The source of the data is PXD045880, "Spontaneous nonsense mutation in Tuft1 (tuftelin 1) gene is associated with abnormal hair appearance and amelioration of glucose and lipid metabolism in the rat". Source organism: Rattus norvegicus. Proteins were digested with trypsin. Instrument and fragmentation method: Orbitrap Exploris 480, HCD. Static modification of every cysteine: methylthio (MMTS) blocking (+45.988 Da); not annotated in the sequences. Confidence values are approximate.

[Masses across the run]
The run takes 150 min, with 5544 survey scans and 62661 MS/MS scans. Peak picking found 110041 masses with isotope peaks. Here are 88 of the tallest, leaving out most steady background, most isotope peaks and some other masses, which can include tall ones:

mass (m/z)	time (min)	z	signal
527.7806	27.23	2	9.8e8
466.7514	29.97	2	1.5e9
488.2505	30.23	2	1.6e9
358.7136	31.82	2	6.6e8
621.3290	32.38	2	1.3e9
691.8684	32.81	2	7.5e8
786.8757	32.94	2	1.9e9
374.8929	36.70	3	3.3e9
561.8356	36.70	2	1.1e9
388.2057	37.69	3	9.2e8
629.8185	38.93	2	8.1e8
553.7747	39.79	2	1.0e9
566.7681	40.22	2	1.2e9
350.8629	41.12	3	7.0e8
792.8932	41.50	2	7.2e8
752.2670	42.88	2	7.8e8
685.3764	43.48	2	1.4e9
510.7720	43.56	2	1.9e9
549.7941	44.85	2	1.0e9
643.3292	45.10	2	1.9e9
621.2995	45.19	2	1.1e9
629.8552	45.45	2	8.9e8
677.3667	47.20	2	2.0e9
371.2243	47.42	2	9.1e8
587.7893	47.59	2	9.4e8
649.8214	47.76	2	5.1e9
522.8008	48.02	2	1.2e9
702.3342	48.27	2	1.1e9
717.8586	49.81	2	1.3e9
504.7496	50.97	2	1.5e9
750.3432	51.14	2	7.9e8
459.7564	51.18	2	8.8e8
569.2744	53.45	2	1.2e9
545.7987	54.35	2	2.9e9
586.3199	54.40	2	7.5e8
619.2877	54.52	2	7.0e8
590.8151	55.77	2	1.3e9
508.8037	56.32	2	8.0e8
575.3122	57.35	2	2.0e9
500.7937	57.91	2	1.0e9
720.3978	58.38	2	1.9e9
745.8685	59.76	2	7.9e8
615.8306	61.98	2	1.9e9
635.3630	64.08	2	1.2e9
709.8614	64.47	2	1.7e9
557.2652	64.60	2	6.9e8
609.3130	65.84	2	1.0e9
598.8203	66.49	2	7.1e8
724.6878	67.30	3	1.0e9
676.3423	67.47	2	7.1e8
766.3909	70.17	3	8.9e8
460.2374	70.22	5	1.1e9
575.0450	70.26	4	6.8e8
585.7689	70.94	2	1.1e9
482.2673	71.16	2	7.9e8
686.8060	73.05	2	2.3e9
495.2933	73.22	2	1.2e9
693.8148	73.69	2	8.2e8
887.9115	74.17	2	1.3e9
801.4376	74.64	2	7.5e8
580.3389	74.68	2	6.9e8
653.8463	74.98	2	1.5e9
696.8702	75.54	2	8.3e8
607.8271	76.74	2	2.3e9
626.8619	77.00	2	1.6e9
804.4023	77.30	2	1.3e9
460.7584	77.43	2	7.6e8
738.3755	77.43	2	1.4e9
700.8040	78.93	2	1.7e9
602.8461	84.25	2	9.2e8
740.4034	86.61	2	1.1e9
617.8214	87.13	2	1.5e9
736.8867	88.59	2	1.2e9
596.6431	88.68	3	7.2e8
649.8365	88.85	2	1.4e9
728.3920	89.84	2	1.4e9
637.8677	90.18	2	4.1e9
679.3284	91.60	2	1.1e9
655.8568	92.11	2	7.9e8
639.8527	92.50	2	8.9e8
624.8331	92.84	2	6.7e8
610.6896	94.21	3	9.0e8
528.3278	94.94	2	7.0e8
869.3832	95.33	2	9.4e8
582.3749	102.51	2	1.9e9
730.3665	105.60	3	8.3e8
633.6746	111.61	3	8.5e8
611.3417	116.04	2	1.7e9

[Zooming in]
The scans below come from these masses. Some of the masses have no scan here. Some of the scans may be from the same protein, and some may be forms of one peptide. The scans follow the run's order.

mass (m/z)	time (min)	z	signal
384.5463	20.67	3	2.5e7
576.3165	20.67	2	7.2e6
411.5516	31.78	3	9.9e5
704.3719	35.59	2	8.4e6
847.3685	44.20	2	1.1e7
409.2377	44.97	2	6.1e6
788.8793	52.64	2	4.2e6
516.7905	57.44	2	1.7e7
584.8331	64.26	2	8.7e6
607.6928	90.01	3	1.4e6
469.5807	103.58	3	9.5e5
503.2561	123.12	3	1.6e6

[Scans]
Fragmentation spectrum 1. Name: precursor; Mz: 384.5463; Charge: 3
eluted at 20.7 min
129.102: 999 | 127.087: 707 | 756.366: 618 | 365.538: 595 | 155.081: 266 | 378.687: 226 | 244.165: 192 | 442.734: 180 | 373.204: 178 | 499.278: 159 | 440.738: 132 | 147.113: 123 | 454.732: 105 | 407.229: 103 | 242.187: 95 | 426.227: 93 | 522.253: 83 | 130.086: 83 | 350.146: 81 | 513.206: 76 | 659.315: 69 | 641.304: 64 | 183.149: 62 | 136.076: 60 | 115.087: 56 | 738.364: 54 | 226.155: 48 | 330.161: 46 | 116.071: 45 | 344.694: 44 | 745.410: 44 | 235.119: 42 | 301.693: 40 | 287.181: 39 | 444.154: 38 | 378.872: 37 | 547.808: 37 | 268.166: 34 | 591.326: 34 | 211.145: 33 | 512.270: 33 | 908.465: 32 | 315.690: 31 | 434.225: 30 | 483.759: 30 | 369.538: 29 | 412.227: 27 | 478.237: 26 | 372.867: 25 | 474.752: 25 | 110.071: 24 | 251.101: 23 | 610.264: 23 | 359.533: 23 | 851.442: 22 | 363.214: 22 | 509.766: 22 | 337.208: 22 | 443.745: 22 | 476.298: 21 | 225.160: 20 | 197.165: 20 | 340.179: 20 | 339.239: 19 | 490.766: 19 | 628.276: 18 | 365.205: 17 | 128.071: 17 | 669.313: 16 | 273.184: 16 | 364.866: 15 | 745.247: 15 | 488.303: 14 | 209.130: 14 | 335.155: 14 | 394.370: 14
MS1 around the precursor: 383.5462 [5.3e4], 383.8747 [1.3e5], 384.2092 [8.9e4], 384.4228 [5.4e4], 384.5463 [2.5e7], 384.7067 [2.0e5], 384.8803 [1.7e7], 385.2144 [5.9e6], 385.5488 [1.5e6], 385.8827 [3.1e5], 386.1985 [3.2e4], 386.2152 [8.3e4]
Marked peaks:
110.071,Imm-H
127.087,a2
129.102,y1-H2O
130.086,y1-NH3
136.076,Imm-Y
147.113,y1
155.081,b2
183.149,PL-CO internal
211.145,PL internal
226.155,y2-H2O
235.119,PH internal
242.187,LK internal
244.165,y2
268.166,b3
315.690,b6 2+
330.161,y5 2+
339.239,PLK internal
350.146,PHD internal
363.214,KPH internal
365.538,y9 3+
373.204,b7 2+
378.687,y6 2+
378.872,p-NH3 3+
407.229,y3
434.225,y7-NH3 2+
442.734,y7 2+
454.732,b8 2+
476.298,LKPH internal
490.766,y8-NH3 2+
499.278,y8 2+
513.206,PHDY internal
522.253,y4
547.808,y9 2+
610.264,PHDYP internal
641.304,y5-H2O
659.315,y5
738.364,y6-H2O
756.366,y6
908.465,b8
Possible sequences:
- GPLKPHDYPK 99%

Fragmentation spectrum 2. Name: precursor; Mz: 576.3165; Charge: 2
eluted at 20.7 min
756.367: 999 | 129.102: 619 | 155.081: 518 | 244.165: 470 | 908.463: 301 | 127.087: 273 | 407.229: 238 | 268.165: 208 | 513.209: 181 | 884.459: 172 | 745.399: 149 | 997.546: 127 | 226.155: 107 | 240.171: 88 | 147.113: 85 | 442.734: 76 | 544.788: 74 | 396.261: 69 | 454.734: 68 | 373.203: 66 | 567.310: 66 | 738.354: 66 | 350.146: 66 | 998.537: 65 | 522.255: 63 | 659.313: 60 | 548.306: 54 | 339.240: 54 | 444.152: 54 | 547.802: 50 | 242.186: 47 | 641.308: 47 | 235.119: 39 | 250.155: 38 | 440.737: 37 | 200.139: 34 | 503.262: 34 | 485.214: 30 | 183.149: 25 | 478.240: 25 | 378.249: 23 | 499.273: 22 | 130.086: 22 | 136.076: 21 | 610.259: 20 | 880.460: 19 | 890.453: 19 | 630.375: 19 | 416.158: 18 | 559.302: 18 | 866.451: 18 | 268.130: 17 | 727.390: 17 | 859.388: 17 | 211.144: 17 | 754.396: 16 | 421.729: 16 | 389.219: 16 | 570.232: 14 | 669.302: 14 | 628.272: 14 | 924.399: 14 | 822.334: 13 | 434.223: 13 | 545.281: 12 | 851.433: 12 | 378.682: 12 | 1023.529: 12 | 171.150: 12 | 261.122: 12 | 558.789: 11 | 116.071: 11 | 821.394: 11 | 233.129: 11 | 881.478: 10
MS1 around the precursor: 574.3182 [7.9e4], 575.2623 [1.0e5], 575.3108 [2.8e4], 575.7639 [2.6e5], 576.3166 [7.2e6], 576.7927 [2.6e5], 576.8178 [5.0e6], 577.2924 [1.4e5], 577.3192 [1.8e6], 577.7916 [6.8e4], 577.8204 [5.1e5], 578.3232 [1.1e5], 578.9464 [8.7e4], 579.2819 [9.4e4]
The same neutral mass as scan 1, in a different charge state and at about the same time. Recurring here: that scan's y2, y3, y4, y5, y6, y7 2+, y8 2+ and y9 2+.
Marked peaks:
127.087,a2
129.102,y1-H2O
130.086,y1-NH3
136.076,Imm-Y
147.113,y1
155.081,b2
183.149,PL-CO internal
211.144,PL internal
226.155,y2-H2O
233.129,YP-CO internal
235.119,PH internal
240.171,a3
242.186,LK internal
244.165,y2
250.155,b3-H2O
261.122,YP internal
268.165,b3
339.240,PLK internal
350.146,PHD internal
373.203,b7 2+
378.249,b4-H2O
389.219,y3-H2O
396.261,b4
407.229,y3
416.158,HDY internal
434.223,y7-NH3 2+
442.734,y7 2+
454.734,b8 2+
478.240,KPHD internal
499.273,y8 2+
503.262,b9 2+
513.209,PHDY internal
522.255,y4
547.802,y9 2+
548.306,y9 2+ iso1
567.310,p-H2O 2+
610.259,PHDYP internal
630.375,b6
641.308,y5-H2O
659.313,y5
727.390,b7-H2O
738.354,y6-H2O
745.399,b7
756.367,y6
866.451,y7-H2O
880.460,a8
884.459,y7
890.453,b8-H2O
908.463,b8
997.546,y8
Possible sequences:
- GPLKPHDYPK 99%

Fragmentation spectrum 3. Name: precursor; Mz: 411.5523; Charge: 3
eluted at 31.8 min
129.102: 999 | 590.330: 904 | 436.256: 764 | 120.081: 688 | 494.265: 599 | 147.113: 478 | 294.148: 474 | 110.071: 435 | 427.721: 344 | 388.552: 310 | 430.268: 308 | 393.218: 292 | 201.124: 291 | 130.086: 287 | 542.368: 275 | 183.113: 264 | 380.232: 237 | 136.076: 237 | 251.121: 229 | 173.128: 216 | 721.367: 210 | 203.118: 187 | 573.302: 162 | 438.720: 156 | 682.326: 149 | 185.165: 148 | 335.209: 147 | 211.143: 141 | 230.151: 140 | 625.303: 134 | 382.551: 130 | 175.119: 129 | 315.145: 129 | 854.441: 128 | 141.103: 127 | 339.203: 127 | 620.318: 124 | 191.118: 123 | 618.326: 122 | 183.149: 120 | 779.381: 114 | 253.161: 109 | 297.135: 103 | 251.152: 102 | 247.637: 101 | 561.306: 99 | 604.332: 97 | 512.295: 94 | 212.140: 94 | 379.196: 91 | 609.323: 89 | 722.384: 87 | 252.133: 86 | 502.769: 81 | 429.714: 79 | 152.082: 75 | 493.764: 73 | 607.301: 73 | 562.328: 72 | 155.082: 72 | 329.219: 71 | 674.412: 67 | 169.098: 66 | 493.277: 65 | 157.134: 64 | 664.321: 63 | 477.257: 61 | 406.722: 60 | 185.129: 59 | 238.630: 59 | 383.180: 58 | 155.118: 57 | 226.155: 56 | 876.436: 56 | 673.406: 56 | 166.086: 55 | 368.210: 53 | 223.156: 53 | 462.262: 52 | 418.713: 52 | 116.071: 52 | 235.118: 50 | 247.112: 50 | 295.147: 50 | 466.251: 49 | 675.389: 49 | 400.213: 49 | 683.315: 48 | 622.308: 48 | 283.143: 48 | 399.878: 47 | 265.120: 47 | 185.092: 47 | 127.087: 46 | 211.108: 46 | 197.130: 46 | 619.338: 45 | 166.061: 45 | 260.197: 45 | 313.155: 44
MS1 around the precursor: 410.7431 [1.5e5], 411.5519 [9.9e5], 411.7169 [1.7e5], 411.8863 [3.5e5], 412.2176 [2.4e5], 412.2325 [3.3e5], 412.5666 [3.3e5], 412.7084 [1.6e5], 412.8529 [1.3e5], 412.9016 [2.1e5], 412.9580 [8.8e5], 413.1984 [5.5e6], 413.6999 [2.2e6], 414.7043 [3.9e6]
Marked peaks:
129.102,y1-H2O
130.086,y1-NH3
147.113,y1
201.124,a2
211.108,b2-H2O
230.151,y2-CH4SO
238.630,y4-H2O 2+
247.637,y4 2+
252.133,PPG internal
294.148,y2
313.155,y5 2+
329.219,a3
339.203,b3-H2O
380.232,KPPG internal
393.218,y3
406.722,y8-CH4SO 2+
429.714,y8-H2O 2+
430.268,y4-CH4SO
436.256,b4-H2O
438.720,y8 2+
493.764,y9-H2O 2+
494.265,y4
502.769,y9 2+
561.306,y5-CH4SO
590.330,b6-H2O
607.301,y5-H2O
618.326,y6-CH4SO
625.303,y5
664.321,y6-H2O
682.326,y6
721.367,b7-H2O
779.381,y7
876.436,y8
Possible sequences:
- EVKPPGMTVM[+15.9949]K 99%

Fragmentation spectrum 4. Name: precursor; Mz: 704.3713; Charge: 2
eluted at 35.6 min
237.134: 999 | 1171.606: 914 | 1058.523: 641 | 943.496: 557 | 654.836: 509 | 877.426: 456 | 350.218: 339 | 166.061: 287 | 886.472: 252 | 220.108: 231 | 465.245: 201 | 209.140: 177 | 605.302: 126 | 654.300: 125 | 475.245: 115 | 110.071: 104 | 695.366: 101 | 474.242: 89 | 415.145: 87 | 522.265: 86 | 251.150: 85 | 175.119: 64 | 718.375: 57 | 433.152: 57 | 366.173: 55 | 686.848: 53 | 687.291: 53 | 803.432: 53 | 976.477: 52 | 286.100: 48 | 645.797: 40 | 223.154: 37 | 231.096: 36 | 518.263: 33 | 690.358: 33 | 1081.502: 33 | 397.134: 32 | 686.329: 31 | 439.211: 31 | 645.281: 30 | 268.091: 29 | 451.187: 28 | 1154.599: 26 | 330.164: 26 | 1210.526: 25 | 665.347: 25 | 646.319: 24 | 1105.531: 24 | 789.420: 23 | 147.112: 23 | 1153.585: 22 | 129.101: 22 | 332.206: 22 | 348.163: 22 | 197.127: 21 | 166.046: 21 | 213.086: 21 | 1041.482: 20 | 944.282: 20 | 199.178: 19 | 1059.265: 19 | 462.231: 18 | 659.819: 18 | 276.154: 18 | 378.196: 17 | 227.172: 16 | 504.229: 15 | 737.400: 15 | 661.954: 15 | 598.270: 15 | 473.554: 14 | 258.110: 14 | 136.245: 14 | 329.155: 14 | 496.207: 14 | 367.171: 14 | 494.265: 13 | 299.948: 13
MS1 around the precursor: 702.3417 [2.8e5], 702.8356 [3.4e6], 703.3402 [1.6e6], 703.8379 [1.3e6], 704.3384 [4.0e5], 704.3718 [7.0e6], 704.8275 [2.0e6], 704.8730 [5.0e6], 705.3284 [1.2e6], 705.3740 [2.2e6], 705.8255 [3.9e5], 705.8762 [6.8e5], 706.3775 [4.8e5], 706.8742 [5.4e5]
Marked peaks:
110.071,Imm-H
175.119,y1
209.140,a2
223.154,HL-CO internal
237.134,b2
251.150,HL internal
332.206,b3-H2O
350.218,b3
465.245,b4
518.263,y4
522.265,b5
605.302,y5
646.319,y12-NH3 2+
654.836,y12 2+
690.358,b7
695.366,p-H2O 2+
789.420,y7
886.472,y8
943.496,y9
1058.523,y10
1153.585,y11-H2O
1154.599,y11-H2O iso1
1171.606,y11
Possible sequences:
- VHLDGPALSSQQR 99%

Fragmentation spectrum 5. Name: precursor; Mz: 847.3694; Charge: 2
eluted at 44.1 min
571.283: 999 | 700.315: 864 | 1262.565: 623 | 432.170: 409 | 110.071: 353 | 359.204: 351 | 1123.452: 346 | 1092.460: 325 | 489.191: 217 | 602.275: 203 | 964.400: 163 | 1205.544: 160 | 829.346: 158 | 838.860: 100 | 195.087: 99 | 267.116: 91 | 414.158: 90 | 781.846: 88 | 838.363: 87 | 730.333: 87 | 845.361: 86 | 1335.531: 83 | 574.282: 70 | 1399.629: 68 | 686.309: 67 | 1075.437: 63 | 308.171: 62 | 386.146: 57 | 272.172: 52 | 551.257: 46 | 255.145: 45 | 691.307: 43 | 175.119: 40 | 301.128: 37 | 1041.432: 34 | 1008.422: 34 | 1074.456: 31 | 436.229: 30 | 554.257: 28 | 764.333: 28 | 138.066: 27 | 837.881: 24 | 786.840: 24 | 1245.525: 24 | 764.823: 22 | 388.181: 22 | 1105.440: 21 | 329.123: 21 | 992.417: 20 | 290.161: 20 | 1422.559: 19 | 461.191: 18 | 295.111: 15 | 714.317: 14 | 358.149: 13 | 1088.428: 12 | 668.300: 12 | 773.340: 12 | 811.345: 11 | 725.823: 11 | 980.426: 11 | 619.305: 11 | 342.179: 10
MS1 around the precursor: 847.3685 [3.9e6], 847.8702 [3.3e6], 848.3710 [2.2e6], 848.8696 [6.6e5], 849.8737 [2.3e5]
Marked peaks:
110.071,Imm-H
175.119,y1
195.087,HG internal
255.145,y2-NH3
267.116,a2
272.172,y2
295.111,b2
301.128,YH internal
308.171,HGI internal
342.179,y3-NH3
358.149,YHG internal
359.204,y3
414.158,b3-H2O
432.170,b3
436.229,HGIQ internal
489.191,b4
554.257,y5-NH3
571.283,y5
574.282,a5
602.275,b5
668.300,y6-H2O
686.309,y6
691.307,y12-H2O 2+
700.315,y12 2+
730.333,b6
773.340,y13-NH3 2+
781.846,y13 2+
838.363,p-H2O 2+
838.860,p-NH3 2+
845.361,b7
964.400,y8
980.426,a8
1008.422,b8
1074.456,y9-H2O
1075.437,y9-NH3
1092.460,y9
1105.440,b9-H2O
1123.452,b9
1205.544,y10
1262.565,y11
1335.531,b11
1399.629,y12
1422.559,b12
Possible sequences:
- MYHGIQDYDPDSPR 99%

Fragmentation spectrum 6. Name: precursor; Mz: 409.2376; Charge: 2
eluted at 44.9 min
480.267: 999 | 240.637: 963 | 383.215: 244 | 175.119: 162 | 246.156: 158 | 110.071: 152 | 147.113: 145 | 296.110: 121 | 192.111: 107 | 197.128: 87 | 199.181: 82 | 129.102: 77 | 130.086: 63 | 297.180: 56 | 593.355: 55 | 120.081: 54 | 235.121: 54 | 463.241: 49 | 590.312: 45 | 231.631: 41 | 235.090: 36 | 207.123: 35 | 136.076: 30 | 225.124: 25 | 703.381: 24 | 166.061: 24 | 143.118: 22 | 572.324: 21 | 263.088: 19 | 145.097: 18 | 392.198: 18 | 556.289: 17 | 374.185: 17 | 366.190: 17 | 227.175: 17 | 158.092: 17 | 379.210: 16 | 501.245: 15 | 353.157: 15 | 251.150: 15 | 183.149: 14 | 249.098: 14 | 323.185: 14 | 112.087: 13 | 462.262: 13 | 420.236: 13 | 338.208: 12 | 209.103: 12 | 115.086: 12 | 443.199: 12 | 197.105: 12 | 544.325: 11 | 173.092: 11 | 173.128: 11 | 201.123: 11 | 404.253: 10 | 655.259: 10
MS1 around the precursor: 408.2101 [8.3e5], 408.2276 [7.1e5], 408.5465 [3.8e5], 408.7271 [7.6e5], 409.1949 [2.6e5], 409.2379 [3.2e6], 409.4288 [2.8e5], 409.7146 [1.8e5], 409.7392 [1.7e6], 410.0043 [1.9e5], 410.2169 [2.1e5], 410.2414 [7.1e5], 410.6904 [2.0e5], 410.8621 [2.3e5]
Marked peaks:
110.071,Imm-H
112.087,Imm-R-NH3
158.092,y1-NH3
175.119,y1
197.128,a2
199.181,LL-CO internal
207.123,PH-CO internal
209.103,HA internal
225.124,b2
227.175,LL internal
235.121,PH internal
240.637,y4 2+
246.156,y2
297.180,y5 2+
338.208,b3
366.190,y3-NH3
383.215,y3
463.241,y4-NH3
480.267,y4
544.325,a5
572.324,b5
593.355,y5
Possible sequences:
- [-17.0265]-QLLPHAR 99%

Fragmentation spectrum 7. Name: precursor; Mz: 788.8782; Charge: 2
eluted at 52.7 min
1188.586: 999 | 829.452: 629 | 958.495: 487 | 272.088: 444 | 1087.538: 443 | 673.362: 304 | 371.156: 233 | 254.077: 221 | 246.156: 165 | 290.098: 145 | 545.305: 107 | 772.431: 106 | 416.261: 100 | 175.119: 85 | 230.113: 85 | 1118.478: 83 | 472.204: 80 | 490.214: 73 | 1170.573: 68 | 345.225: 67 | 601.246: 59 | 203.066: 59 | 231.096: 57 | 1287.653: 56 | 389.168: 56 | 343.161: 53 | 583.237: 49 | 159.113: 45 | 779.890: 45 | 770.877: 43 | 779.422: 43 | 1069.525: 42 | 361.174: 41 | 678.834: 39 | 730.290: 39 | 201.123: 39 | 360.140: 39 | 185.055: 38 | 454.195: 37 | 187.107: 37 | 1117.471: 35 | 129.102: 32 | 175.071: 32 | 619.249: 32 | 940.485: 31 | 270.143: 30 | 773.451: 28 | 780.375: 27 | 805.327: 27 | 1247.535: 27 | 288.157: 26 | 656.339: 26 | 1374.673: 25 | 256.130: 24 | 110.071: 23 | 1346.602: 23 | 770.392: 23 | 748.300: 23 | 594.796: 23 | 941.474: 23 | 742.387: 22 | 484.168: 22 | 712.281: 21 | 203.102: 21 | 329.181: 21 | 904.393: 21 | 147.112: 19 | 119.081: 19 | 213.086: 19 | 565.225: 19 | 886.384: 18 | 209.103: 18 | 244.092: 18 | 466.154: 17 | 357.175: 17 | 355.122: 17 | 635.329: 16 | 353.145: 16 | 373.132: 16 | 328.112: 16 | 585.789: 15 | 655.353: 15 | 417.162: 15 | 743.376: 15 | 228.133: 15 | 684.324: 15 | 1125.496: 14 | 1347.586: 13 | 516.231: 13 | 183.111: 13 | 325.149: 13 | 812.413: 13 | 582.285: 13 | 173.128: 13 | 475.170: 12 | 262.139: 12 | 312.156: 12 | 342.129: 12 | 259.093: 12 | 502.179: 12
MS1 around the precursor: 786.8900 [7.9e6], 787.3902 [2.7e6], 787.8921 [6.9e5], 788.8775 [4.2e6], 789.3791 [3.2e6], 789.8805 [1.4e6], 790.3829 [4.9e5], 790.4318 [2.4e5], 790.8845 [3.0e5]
Marked peaks:
159.113,SV-CO internal
173.128,VT-CO internal
175.071,a2
175.119,y1
183.111,VT-H2O internal
185.055,b2-H2O
187.107,SV internal
201.123,VT internal
203.066,b2
203.102,TE-CO internal
213.086,TE-H2O internal
228.133,VQ internal
231.096,TE internal
246.156,y2
259.093,EE internal
270.143,SVT-H2O internal
272.088,b3-H2O
288.157,SVT internal
290.098,b3
342.129,TEE-H2O internal
345.225,y3
357.175,VQE internal
360.140,TEE internal
361.174,a4
371.156,b4-H2O
389.168,b4
416.261,y4
417.162,TEEG internal
472.204,b5-H2O
490.214,b5
545.305,y5
585.789,y11-H2O 2+
594.796,y11 2+
601.246,b6-H2O
635.329,y12-H2O 2+
655.353,y6-H2O
656.339,y6-NH3
673.362,y6
730.290,b7-H2O
748.300,b7
772.431,y7
805.327,b8
829.452,y8
886.384,b9-H2O
904.393,b9
940.485,y9-H2O
941.474,y9-NH3
958.495,y9
1069.525,y10-H2O
1087.538,y10
1170.573,y11-H2O
1188.586,y11
1287.653,y12
1374.673,y13
Possible sequences:
- DSSVTEEGVQEAVAR 99%

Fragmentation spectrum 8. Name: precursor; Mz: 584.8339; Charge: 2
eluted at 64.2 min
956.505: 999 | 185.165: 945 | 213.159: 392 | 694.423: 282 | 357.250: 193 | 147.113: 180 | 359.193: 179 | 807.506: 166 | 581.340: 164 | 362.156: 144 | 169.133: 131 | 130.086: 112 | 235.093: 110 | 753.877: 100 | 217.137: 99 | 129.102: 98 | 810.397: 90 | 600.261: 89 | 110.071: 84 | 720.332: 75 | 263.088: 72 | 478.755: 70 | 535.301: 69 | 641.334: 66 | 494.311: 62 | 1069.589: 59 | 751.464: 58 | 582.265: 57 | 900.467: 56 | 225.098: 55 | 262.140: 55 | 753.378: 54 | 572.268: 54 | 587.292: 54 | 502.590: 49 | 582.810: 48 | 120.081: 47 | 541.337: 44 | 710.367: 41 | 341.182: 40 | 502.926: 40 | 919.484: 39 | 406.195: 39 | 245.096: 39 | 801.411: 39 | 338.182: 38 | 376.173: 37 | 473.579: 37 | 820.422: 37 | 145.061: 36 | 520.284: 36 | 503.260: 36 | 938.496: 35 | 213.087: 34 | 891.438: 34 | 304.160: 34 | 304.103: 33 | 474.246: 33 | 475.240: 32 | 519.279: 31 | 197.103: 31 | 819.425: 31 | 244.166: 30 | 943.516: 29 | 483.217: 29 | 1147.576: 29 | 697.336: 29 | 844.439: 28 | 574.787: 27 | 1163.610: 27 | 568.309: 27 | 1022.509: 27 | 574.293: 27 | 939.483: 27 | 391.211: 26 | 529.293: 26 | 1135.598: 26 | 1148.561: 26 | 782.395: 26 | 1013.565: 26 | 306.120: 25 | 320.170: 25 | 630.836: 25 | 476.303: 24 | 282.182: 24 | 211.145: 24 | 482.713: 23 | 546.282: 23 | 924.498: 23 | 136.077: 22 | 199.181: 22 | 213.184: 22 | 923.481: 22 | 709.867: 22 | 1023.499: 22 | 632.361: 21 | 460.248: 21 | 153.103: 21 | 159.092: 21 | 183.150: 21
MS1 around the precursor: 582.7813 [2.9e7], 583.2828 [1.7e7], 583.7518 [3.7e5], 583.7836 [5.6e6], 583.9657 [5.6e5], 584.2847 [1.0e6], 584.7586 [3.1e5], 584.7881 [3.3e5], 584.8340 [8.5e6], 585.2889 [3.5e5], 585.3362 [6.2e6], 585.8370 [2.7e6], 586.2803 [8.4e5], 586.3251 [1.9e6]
Marked peaks:
110.071,Imm-H
129.102,y1-H2O
130.086,y1-NH3
147.113,y1
183.150,PI-CO internal
185.165,a2
197.103,SH-CO internal
211.145,PI internal
213.159,b2
225.098,SH internal
235.093,IC-CO internal
263.088,IC internal
320.170,LSH-H2O internal
338.182,LSH internal
357.250,y3
362.156,b3
376.173,ICI internal
475.240,b4
478.755,y8 2+
494.311,y4
535.301,y9 2+
581.340,y5
694.423,y6
807.506,y7
938.496,y8-H2O
939.483,y8-NH3
956.505,y8
1069.589,y9
Possible sequences:
- VICILSHPIK 99%

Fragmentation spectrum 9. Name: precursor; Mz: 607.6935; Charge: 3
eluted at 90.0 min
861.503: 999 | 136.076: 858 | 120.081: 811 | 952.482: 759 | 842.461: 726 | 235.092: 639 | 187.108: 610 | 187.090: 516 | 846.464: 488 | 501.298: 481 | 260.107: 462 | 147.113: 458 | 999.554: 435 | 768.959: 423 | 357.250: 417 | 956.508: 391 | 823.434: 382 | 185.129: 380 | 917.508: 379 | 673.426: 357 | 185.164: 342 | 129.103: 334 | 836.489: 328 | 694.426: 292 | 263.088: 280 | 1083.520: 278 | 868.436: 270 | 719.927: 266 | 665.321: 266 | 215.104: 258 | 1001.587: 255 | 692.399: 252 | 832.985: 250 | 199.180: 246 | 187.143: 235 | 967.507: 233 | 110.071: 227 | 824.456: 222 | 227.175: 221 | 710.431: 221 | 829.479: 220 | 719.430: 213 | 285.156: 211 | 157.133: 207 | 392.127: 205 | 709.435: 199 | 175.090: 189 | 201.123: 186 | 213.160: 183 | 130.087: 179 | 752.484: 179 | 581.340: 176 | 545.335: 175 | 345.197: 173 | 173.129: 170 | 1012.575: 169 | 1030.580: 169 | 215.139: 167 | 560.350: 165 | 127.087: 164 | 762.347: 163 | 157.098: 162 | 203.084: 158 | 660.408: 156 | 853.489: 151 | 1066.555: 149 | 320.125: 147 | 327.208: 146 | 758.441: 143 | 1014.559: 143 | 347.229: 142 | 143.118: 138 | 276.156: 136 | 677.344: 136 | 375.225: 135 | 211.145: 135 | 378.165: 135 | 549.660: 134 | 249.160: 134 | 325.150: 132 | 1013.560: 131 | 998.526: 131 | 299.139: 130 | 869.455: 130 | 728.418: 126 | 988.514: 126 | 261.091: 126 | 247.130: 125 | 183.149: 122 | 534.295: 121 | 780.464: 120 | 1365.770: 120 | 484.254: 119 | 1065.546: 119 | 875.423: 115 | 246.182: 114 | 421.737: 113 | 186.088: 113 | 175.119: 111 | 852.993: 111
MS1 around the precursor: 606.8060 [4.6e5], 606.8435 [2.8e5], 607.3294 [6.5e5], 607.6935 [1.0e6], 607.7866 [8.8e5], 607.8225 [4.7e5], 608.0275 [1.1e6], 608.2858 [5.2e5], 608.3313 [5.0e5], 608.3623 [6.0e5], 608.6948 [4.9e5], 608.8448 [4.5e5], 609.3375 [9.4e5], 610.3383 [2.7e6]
Against scan 8, the neutral mass is about 652.41 Da heavier. Shared peaks include that scan's y1, y3, y5, y6 and y8. Moved by the same mass, divided by the ion's charge: scan 8's b3 to 1014.559 (b9 here), y9 2+ to 861.503 (y15 2+ here).
Marked peaks:
110.071,Imm-H
129.103,a2
130.087,y1-NH3
147.113,y1
157.098,b2
285.156,b3
327.208,b6 2+
357.250,y3
581.340,y5
694.426,y6
719.430,y12 2+
719.927,y12 2+ iso1
752.484,b7
768.959,y13 2+
832.985,y14 2+
852.993,y15-NH3 2+
853.489,y15-NH3 2+ iso1
861.503,y15 2+
956.508,y8
1014.559,b9
Possible sequences:
- VGQVIRVICILSHPIK 99%

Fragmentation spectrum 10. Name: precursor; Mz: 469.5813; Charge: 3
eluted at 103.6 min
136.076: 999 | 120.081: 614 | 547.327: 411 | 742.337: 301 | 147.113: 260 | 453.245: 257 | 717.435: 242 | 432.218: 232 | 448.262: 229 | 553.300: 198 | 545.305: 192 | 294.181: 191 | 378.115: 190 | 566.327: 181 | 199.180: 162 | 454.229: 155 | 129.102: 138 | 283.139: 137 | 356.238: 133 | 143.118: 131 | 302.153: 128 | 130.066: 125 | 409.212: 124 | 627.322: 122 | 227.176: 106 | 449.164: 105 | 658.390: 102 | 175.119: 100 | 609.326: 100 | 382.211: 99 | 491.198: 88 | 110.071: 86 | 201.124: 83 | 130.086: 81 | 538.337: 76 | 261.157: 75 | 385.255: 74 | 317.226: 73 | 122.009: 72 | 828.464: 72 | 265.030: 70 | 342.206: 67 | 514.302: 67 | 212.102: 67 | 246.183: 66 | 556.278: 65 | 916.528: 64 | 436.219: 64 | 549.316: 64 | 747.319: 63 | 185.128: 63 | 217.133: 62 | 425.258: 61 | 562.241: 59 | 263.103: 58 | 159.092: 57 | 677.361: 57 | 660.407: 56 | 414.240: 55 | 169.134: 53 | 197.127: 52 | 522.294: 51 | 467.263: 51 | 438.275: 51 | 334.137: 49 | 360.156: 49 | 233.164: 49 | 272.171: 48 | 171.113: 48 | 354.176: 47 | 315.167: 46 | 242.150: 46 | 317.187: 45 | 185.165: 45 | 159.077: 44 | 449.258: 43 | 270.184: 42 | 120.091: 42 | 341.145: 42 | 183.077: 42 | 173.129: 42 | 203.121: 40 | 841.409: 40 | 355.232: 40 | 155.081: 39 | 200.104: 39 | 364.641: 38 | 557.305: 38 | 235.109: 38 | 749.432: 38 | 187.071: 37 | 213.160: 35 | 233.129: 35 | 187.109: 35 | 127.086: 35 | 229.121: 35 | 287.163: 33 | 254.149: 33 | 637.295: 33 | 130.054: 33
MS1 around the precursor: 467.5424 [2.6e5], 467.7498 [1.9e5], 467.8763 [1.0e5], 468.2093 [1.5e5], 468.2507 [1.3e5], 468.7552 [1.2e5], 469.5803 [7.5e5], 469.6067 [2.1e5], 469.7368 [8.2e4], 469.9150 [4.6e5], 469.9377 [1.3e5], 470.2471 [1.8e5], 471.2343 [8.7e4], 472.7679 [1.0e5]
Marked peaks:
122.009,a1
129.102,y1-H2O
130.086,y1-NH3
147.113,y1
246.183,y2
265.030,b2
378.115,b3
448.262,y4
491.198,b4
547.327,y5
562.241,b5
660.407,y6
717.435,y7
747.319,b7
828.464,y8-NH3
916.528,y9
Possible sequences:
- CDIIAQGIVMAVK 99%

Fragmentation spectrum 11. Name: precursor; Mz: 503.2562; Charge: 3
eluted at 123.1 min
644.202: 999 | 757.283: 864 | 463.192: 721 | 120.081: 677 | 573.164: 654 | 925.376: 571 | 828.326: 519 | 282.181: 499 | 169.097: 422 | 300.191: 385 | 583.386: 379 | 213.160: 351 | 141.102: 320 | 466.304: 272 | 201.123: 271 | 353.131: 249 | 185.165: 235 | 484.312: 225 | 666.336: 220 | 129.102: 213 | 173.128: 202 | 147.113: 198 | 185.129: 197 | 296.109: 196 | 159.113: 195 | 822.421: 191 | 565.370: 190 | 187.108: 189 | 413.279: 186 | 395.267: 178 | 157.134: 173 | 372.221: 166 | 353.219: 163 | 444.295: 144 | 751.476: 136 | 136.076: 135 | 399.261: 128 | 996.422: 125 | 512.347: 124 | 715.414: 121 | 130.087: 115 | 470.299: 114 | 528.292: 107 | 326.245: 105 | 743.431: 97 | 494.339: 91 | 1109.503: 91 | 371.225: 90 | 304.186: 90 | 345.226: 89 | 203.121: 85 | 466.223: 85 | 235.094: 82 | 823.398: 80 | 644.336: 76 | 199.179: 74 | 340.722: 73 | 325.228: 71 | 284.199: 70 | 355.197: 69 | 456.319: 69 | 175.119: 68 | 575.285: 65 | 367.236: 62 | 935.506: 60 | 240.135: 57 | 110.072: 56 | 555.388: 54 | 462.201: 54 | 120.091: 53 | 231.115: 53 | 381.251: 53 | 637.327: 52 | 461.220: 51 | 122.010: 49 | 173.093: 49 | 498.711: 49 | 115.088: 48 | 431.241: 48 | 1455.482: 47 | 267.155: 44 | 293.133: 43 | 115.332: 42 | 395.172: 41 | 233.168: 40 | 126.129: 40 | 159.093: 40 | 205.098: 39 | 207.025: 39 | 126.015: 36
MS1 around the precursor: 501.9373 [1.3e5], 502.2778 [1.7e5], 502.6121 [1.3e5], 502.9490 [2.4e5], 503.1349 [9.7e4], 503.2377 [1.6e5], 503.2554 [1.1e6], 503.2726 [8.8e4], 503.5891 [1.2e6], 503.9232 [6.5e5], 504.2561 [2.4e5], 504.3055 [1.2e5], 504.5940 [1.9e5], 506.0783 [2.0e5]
Marked peaks:
129.102,y1-H2O
130.087,y1-NH3
147.113,y1
157.134,LA-CO internal
159.113,a2
169.097,b2-H2O
173.128,SL-CO internal
185.129,LA internal
185.165,LV-CO internal
187.108,b2
201.123,SL internal
207.025,CG internal
213.160,LV internal
240.135,APA internal
282.181,b3-H2O
284.199,VLA internal
296.109,y2
300.191,b3
326.245,LVL internal
353.131,y3
353.219,LAPA internal
381.251,b4-H2O
399.261,b4
413.279,SLVL internal
463.192,y9 2+
494.339,b5-H2O
498.711,y10 2+
512.347,b5
555.388,a6
565.370,b6-H2O
573.164,y5
583.386,b6
644.202,y6
751.476,b8
757.283,y7
828.326,y8
925.376,y9
996.422,y10
1109.503,y11
Possible sequences:
- VSLVLAPALAACGCK 99%

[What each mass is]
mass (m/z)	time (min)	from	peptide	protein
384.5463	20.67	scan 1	GPLKPHDYPK	Phyh
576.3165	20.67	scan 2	GPLKPHDYPK	Phyh
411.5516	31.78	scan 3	EVKPPGMTVM[+15.9949]K	Phyh
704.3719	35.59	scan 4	VHLDGPALSSQQR	Tymp
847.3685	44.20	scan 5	MYHGIQDYDPDSPR	Phyh
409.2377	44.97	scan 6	[-17.0265]-QLLPHAR	Tymp
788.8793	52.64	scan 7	DSSVTEEGVQEAVAR	Mcat
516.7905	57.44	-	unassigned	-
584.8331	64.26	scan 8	VICILSHPIK	Gdi2
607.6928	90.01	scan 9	VGQVIRVICILSHPIK	Gdi2
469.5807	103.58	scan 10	CDIIAQGIVMAVK	Sucla2
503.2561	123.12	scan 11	VSLVLAPALAACGCK	Tymp

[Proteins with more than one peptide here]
- Scans 1, 2, 3 and 5: 3 peptides of Phytanoyl-CoA dioxygenase, peroxisomal (Phyh, P57093). These scans cover residues 92-102, 215-224 and 232-245 of its 338 residues.
- Scans 4, 6 and 11: 3 peptides of Thymidine phosphorylase (Tymp, Q5FVR2). These scans cover residues 118-132, 363-369 and 433-445 of its 476 residues.
- Scans 8 and 9: 2 peptides of Rab GDP dissociation inhibitor beta (Gdi2, P50399). These scans cover residues 294-309 of its 445 residues.